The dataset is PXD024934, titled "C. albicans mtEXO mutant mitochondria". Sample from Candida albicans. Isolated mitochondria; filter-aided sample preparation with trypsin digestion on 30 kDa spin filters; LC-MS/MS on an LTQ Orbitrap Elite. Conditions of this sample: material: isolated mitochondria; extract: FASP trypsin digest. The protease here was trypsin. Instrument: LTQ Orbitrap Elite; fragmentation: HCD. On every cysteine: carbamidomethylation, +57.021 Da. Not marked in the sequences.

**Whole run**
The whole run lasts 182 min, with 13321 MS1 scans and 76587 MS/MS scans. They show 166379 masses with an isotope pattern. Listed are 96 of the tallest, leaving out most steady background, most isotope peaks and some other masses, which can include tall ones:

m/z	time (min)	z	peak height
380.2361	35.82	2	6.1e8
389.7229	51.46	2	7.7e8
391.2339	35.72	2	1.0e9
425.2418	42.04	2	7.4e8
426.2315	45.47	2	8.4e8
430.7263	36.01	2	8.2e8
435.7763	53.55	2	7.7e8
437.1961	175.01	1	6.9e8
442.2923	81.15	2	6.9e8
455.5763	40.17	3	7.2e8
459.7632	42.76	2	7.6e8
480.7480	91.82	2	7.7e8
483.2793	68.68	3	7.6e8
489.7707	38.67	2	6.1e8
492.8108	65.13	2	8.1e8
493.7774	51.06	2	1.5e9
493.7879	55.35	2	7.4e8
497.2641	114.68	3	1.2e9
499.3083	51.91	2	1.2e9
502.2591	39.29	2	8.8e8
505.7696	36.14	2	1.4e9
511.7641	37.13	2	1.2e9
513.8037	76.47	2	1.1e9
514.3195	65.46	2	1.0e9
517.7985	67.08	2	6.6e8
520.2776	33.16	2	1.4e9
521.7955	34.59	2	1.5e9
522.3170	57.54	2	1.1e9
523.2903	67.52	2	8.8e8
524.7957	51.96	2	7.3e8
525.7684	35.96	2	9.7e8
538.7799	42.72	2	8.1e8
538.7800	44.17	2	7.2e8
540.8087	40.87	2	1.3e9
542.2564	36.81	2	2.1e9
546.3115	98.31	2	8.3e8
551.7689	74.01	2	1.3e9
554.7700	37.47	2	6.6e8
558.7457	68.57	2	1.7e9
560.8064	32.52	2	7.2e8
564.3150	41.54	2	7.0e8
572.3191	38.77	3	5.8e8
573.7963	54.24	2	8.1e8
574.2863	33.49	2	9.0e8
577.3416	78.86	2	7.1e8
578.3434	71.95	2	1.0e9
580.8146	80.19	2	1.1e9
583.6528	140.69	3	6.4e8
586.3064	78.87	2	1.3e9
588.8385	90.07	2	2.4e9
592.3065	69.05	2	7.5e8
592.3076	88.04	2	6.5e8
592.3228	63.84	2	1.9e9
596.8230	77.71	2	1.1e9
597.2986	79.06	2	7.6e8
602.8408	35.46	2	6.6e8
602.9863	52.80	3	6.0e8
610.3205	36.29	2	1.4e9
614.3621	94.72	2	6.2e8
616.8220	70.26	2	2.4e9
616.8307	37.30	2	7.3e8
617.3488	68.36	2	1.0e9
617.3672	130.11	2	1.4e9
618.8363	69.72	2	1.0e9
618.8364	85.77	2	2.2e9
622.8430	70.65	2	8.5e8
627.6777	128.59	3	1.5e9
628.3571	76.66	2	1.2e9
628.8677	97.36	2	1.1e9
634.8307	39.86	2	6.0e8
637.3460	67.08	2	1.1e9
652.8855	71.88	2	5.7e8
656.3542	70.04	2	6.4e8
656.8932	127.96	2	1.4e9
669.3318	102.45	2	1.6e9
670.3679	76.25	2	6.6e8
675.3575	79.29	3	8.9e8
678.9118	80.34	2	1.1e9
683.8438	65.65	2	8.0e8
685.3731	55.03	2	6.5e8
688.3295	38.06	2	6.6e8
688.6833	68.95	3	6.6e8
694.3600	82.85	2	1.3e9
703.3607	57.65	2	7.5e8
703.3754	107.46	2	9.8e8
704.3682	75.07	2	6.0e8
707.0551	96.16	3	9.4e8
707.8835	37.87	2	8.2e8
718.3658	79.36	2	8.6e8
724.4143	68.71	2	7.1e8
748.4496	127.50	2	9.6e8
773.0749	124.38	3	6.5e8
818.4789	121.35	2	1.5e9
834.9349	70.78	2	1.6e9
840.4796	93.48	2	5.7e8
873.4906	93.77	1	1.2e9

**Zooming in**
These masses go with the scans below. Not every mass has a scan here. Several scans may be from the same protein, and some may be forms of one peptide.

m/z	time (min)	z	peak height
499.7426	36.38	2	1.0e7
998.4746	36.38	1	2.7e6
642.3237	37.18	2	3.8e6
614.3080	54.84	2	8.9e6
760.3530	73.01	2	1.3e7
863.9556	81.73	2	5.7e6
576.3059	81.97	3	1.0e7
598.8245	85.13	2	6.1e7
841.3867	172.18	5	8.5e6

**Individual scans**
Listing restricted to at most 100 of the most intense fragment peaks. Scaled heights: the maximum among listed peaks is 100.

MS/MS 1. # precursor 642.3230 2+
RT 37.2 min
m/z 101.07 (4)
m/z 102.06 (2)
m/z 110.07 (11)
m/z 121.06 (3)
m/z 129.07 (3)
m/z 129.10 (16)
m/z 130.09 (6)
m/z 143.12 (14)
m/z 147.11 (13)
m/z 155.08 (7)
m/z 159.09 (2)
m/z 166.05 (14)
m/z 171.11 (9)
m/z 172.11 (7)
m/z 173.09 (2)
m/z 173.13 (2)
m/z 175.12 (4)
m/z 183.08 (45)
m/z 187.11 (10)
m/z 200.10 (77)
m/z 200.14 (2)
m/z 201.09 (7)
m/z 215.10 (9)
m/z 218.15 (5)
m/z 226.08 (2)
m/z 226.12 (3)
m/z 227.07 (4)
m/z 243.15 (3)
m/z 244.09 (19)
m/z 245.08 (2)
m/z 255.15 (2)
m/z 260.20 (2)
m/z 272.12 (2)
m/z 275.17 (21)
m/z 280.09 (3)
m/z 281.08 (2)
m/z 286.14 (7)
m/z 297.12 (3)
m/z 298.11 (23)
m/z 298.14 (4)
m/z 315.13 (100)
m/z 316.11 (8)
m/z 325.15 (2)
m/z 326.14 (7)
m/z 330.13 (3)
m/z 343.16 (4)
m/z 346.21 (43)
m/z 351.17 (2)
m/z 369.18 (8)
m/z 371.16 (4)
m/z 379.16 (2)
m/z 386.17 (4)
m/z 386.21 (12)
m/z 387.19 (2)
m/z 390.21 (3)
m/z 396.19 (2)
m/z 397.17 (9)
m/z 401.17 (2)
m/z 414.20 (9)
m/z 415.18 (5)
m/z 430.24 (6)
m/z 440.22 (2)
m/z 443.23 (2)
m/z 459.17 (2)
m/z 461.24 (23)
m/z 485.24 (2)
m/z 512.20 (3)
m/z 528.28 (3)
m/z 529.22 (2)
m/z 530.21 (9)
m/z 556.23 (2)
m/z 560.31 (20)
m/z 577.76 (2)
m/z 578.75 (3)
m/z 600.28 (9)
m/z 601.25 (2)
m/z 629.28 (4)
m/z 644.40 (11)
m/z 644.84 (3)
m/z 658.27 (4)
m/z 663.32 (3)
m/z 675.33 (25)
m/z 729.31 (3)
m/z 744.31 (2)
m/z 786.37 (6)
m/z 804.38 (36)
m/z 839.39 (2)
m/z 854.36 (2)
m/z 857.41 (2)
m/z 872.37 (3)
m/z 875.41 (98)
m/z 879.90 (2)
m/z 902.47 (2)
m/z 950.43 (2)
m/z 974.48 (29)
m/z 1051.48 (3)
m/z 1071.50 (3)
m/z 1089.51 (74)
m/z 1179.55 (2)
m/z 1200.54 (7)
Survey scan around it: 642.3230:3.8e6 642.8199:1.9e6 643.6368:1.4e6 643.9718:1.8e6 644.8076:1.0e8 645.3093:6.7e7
Rank 1: no confident match

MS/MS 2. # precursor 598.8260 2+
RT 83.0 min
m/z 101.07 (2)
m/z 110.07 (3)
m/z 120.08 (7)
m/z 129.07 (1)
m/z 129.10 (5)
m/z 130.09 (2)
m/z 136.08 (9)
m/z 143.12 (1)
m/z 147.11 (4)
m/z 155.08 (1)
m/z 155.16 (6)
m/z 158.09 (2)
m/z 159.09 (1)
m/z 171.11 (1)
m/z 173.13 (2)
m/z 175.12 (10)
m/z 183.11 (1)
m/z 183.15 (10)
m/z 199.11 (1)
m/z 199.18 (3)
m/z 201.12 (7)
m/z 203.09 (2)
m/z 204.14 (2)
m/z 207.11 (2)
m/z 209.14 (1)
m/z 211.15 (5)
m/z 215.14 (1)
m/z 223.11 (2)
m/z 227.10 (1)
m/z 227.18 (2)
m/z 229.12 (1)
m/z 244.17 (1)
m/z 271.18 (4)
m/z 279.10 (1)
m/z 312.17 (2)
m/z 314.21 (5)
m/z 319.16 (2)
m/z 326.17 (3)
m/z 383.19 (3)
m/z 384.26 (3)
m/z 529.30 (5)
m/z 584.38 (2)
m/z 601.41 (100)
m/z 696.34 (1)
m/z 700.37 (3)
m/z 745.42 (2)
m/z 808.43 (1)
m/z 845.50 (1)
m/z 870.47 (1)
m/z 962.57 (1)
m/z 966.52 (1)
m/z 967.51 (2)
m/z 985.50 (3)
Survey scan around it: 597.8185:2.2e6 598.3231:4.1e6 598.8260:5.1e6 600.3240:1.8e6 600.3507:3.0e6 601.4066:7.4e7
Rank 1: unassigned

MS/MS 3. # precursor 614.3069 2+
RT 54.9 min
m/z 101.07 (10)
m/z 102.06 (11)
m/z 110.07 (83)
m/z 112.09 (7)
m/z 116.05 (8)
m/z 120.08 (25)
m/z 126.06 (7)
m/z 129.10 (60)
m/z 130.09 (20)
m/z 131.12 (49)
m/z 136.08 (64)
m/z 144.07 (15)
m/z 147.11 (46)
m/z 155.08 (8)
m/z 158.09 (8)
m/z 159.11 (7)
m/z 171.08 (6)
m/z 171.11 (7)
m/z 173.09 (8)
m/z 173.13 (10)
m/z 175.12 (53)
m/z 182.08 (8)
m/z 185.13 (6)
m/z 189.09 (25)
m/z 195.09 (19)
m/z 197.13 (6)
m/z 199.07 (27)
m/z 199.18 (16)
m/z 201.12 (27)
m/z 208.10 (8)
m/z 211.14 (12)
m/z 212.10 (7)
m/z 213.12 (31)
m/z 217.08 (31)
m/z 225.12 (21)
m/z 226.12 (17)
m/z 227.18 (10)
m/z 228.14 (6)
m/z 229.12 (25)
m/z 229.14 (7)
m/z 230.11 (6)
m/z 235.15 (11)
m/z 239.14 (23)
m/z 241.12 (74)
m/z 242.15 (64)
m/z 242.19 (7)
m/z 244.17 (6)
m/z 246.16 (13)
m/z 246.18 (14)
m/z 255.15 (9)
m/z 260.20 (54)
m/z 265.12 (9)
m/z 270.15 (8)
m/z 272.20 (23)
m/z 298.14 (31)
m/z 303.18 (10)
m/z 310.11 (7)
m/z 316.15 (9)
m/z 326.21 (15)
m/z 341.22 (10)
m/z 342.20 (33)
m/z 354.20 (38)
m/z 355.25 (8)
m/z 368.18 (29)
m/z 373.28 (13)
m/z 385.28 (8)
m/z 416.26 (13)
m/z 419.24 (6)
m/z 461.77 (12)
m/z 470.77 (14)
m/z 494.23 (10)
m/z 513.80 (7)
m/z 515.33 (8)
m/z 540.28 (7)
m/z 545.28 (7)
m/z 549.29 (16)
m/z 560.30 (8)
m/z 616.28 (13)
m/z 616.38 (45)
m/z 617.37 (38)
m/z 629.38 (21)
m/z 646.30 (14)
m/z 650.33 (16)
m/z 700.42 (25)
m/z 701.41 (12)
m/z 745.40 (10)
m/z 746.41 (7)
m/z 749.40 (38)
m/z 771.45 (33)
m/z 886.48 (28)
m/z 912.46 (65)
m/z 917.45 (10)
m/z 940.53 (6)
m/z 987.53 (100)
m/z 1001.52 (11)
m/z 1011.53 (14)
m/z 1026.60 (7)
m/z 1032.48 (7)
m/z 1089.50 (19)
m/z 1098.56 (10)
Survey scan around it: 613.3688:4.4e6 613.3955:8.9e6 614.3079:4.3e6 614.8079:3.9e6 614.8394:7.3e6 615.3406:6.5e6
Rank 1: DTVYVRPQSY
Probability: 99%
Close rivals: -
Fragment annotation: 101.07: imm. Q | 112.09: imm. R-NH3 | 136.08: imm. Y | 182.08: y1 | 189.09: a2 | 199.07: b2-H2O | 217.08: b2 | 298.14: b3-H2O | 316.15: b3 | 494.23: y4 | 650.33: y5 | 749.40: y6 | 912.46: y7 | 1011.53: y8

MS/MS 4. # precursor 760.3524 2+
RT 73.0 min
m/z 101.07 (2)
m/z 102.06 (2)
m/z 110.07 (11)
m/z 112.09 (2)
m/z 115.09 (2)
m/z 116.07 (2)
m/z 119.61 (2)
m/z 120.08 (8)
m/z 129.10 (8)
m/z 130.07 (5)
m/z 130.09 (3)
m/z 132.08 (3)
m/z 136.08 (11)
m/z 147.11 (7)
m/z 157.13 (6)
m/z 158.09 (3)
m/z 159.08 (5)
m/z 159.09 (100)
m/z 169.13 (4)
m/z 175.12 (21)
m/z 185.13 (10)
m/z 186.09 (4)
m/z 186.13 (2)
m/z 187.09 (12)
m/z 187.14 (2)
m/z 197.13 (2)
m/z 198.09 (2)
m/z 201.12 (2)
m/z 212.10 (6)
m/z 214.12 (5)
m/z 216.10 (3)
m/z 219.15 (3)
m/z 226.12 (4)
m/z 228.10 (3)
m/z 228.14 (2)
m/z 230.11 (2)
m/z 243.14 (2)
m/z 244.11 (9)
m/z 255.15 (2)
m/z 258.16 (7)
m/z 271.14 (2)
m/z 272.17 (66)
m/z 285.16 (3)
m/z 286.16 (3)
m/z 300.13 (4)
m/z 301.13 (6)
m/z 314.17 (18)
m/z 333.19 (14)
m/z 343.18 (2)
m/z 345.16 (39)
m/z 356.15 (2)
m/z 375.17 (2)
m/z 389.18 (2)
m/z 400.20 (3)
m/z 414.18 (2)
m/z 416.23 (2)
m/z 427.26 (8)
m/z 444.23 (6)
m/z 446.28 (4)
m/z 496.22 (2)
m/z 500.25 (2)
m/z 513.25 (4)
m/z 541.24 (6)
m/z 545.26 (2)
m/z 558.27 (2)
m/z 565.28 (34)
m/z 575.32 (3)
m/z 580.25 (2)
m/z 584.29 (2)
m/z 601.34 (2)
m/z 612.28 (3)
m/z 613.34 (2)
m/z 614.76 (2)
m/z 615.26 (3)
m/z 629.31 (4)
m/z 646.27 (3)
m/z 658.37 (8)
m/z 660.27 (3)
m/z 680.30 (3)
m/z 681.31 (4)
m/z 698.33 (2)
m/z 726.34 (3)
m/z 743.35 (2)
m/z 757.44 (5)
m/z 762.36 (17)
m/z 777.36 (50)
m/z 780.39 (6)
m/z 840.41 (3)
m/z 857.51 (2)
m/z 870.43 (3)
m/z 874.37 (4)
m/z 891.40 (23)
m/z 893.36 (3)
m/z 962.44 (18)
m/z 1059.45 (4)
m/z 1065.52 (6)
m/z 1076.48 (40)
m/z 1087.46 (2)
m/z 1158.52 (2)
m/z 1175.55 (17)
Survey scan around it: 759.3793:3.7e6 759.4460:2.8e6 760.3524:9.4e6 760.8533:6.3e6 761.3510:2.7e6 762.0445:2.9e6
Rank 1: TGWVNANPDGGFER
Probability: 99%
Close rivals: -
Fragment annotation: 102.06: imm. E | 112.09: imm. R-NH3 | 120.08: imm. F | 158.09: y1-NH3 | 159.08: b2 | 159.09: imm. W | 175.12: y1 | 186.09: internal-NA | 186.13: internal-VN-CO | 212.10: internal-NP | 214.12: internal-VN | 244.11: internal-GW | 258.16: internal-WV-CO | 285.16: internal-VNA | 286.16: internal-WV | 300.13: internal-NAN | 343.18: internal-GWV | 345.16: b3 | 389.18: y7++ | 400.20: internal-WVN | 416.23: a4 | 444.23: b4 | 541.24: b5-NH3 | 558.27: b5 | 565.28: y5 | 612.28: b6-NH3 | 629.31: b6 | 680.30: y6 | 743.35: b7 | 777.36: y7 | 840.41: b8 | 874.37: y8-NH3 | 891.40: y8 | 962.44: y9 | 1059.45: y10-NH3 | 1076.48: y10 | 1158.52: y11-NH3 | 1175.55: y11

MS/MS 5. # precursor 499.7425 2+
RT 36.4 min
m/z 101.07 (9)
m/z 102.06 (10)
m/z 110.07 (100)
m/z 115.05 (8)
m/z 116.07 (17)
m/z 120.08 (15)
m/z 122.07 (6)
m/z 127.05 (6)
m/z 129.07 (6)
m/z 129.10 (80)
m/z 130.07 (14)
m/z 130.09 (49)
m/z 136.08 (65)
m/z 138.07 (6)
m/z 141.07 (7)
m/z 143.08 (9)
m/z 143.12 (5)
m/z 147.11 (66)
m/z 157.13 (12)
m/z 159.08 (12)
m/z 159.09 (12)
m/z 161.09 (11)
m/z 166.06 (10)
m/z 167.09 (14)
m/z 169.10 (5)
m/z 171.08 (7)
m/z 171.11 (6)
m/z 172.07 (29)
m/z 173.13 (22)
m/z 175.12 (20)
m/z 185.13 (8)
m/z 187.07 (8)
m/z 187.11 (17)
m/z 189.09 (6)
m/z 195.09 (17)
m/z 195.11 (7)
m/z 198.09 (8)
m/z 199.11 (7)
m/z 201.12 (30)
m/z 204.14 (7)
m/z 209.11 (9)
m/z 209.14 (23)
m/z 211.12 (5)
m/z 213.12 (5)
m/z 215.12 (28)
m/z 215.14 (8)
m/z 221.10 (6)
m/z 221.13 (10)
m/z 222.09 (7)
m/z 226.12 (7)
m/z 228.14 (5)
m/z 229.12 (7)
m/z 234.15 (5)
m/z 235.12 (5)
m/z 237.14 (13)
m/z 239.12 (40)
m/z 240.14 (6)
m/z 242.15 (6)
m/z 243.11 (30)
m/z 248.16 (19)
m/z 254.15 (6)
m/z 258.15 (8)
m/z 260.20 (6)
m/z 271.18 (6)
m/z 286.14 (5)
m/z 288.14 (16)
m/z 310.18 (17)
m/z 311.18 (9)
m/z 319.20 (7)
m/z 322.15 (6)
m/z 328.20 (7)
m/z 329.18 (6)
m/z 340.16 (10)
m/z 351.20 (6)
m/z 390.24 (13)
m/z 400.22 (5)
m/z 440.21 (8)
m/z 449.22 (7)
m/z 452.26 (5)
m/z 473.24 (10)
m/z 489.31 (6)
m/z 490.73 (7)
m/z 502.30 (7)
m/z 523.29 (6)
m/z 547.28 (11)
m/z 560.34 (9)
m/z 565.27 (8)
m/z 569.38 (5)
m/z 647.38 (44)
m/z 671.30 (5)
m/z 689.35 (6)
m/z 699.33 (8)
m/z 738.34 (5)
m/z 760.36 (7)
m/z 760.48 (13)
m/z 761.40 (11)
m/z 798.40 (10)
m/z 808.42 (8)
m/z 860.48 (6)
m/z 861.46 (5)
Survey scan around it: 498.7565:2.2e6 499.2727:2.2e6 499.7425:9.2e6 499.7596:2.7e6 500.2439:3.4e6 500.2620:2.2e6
Rank 1: THTWYYK
Probability: 99%
Close rivals: -
Fragment annotation: 110.07: imm. H | 129.10: y1-H2O | 130.09: y1-NH3 | 136.08: imm. Y | 147.11: y1 | 159.09: imm. W | 211.12: a2 | 221.10: b2-H2O | 239.12: b2 | 310.18: y2 | 322.15: b3-H2O | 340.16: b3 | 440.21: y6-H2O++ | 449.22: y6++ | 473.24: y3 | 490.73: prec-H2O++ | 671.30: b5-H2O

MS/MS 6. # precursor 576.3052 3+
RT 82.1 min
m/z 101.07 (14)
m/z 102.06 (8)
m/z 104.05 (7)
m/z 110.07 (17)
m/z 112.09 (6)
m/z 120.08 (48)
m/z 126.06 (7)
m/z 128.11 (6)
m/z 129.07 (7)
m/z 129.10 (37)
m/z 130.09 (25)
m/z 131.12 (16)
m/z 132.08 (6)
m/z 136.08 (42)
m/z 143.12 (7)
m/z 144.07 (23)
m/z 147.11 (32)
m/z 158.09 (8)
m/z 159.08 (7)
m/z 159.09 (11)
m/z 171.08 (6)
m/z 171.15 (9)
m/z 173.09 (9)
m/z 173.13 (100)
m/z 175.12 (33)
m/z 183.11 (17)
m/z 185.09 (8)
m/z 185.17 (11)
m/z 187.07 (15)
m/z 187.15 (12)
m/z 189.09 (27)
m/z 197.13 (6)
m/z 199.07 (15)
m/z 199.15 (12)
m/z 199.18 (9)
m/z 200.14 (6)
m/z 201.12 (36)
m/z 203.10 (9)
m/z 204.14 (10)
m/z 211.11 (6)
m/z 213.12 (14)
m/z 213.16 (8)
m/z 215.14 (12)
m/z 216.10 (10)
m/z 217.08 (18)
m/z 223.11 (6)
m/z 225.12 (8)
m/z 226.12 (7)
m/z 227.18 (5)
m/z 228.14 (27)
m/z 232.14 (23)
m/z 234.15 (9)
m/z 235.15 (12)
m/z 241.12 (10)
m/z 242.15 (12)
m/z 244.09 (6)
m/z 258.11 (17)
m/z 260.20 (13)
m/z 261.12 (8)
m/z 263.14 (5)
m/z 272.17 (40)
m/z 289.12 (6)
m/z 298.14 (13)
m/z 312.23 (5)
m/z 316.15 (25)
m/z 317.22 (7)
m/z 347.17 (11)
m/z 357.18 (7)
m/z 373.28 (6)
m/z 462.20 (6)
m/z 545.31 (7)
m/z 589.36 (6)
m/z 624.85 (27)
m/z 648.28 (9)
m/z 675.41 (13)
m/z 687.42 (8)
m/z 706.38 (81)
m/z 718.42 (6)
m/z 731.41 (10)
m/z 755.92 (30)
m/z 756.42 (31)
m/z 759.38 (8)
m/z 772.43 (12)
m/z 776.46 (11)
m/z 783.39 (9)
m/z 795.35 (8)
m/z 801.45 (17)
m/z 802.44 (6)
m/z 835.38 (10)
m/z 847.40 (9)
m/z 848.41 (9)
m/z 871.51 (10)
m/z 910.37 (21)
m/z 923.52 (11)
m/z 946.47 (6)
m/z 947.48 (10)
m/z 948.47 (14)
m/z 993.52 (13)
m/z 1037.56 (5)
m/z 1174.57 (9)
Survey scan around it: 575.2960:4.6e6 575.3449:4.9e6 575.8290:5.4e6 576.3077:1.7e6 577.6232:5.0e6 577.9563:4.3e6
Against scan 3, the neutral mass is about 499.29 Da heavier. The peaks in common include that scan's b2 and b3. Moved by the same mass: that scan's y4 to 993.52 (y8 here).
Rank 1: DTVYVRPQSYIVMR
Probability: 90%
Close rivals: -
Fragment annotation: 101.07: imm. Q | 104.05: imm. M | 112.09: imm. R-NH3 | 136.08: imm. Y | 158.09: y1-NH3 | 175.12: y1 | 189.09: a2 | 199.07: b2-H2O | 217.08: b2 | 298.14: b3-H2O | 316.15: b3 | 624.85: y10++ | 706.38: y11++ | 755.92: y12++ | 756.42: y12++ M+1 | 993.52: y8

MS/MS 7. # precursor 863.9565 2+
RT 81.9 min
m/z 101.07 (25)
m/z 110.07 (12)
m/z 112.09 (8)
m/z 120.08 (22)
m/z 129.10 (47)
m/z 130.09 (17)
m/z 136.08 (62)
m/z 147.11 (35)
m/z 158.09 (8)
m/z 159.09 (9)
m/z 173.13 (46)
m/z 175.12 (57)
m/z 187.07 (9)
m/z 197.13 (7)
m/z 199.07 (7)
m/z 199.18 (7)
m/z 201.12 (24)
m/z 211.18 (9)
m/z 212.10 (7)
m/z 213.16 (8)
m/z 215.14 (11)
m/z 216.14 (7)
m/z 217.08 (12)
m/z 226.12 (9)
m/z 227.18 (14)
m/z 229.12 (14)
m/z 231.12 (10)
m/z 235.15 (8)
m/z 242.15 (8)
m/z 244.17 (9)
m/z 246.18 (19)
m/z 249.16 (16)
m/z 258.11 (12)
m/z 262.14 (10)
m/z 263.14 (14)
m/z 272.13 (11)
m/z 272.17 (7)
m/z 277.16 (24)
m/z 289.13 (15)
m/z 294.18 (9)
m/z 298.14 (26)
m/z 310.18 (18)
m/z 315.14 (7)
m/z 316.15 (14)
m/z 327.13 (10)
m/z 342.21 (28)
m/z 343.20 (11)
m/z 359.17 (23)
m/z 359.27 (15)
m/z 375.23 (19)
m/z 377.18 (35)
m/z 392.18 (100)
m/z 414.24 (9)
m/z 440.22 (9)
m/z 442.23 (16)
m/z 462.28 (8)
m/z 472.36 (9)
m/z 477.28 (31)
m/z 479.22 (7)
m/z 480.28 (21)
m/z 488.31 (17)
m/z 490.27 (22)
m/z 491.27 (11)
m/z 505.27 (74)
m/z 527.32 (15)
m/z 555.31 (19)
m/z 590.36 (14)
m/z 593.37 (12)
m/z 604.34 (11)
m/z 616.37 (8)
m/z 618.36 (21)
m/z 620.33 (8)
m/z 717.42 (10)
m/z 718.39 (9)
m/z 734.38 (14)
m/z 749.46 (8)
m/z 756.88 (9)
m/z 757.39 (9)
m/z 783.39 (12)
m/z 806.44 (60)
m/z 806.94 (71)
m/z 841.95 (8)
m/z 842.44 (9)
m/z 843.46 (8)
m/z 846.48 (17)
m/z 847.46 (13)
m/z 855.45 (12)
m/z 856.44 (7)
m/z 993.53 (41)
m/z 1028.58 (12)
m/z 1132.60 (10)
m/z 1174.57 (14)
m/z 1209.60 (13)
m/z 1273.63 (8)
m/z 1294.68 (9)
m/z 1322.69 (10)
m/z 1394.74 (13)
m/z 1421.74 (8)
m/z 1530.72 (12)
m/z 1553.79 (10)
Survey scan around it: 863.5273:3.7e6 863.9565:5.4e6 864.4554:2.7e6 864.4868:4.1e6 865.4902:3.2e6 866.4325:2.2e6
Same neutral mass as scan 6, in a different charge state and at about the same time. Shared peaks include scan 6's b2, b3, y1 and y8.
Rank 1: DTVYVRPQSYIVMR
Probability: 99%
Close rivals: -
Fragment annotation: 101.07: imm. Q | 112.09: imm. R-NH3 | 136.08: imm. Y | 158.09: y1-NH3 | 175.12: y1 | 199.07: b2-H2O | 217.08: b2 | 289.13: y2-NH3 | 298.14: b3-H2O | 316.15: b3 | 479.22: b4 | 734.38: b6 | 806.44: y13++ | 806.94: y13++ M+1 | 855.45: prec-NH3++ | 993.53: y8 | 1132.60: y9-NH3 | 1209.60: b10 | 1294.68: a11 | 1322.69: b11 | 1394.74: y11-NH3 | 1421.74: b12

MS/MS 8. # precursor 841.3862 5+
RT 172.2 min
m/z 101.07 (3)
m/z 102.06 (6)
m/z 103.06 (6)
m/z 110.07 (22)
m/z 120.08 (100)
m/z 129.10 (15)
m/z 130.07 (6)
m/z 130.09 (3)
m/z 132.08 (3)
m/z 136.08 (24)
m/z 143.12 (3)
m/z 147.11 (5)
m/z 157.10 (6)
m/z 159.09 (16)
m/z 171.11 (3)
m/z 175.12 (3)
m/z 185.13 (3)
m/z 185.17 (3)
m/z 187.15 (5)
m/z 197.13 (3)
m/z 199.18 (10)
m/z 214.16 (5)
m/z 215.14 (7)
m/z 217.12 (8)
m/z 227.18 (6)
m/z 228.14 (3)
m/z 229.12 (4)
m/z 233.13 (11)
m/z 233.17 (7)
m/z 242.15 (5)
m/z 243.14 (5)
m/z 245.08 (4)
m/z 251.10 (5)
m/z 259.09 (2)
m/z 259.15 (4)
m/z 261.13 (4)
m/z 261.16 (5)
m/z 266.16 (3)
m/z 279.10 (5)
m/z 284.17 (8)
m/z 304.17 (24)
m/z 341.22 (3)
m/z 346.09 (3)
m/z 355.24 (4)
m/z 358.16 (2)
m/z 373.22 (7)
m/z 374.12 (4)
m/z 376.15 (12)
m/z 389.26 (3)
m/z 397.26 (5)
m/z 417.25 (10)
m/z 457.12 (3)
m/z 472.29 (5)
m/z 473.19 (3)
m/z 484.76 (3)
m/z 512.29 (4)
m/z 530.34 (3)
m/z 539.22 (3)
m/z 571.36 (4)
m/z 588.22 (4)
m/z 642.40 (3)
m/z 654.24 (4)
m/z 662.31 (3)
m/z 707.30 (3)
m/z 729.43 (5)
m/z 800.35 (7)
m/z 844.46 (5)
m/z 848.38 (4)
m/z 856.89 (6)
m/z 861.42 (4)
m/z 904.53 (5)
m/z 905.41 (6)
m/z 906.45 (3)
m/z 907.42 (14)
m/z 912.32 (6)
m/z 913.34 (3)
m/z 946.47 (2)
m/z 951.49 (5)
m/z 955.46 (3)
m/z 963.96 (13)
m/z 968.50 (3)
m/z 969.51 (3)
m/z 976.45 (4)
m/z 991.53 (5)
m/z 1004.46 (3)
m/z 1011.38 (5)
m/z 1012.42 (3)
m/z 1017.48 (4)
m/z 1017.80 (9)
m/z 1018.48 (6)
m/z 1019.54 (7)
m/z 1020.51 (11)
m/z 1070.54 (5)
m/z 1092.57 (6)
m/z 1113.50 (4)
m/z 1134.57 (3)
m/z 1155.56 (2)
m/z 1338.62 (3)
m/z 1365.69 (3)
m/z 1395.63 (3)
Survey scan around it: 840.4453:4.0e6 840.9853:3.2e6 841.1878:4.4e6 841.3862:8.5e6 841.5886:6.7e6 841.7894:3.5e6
Rank 1: GVFIIEDDDFPYDYDEEVILTLGEHYHDFSDDLHK picked at isotope +2
Probability: 99%
Close rivals: -
Fragment annotation: 102.06: imm. E | 110.07: imm. H | 120.08: imm. F | 129.10: a2 | 130.09: y1-NH3 | 136.08: imm. Y | 143.12: internal-LG-CO | 147.11: y1 | 157.10: b2 | 171.11: internal-LG | 187.15: internal-LT-CO | 197.13: internal-LT-H2O | 199.18: internal-II-CO | 215.14: internal-LT | 227.18: internal-II | 229.12: internal-EV | 233.13: internal-PY-CO | 233.17: internal-FI-CO | 243.14: internal-IE | 245.08: internal-ED | 251.10: internal-YD-CO | 259.09: internal-EE | 261.13: internal-PY | 261.16: internal-FI | 266.16: y2-H2O | 279.10: internal-YD | 284.17: y2 | 304.17: b3 | 346.09: internal-DDD | 358.16: internal-IED | 374.12: internal-DEE | 376.15: internal-PYD | 389.26: a4 | 397.26: y3 | 417.25: b4 | 473.19: internal-IEDD | 512.29: y4 | 530.34: b5 | 539.22: internal-PYDY | 654.24: internal-PYDYD | 707.30: y11++ | 800.35: y13++ | 848.38: y14-NH3++ | 856.89: y14++ | 861.42: y7 | 907.42: y15++ | 955.46: y16-NH3++ | 963.96: y16++ | 976.45: y8 | 1004.46: b9 | 1017.48: y25+++ | 1020.51: y17++ | 1113.50: y9 | 1134.57: y19++ | 1395.63: y23++

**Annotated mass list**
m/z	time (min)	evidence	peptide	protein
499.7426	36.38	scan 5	THTWYYK	FET31
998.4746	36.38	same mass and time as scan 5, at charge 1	THTWYYK	FET31
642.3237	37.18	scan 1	unlabelled	-
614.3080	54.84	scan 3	DTVYVRPQSY	FET31
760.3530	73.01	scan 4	TGWVNANPDGGFER	FET31
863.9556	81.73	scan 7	DTVYVRPQSYIVMR	FET31
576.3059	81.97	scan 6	DTVYVRPQSYIVMR	FET31
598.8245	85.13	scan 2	unlabelled	-
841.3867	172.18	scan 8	GVFIIEDDDFPYDYDEEVILTLGEHYHDFSDDLHK picked at isotope +2	FET31

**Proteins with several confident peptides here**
- Scans 3, 4, 5, 6, 7 and 8: 5 peptides of Fet31p (FET31, A0A1D8PPE2). These scans cover residues 22-42, 138-172 and 455-468 of its 619 residues.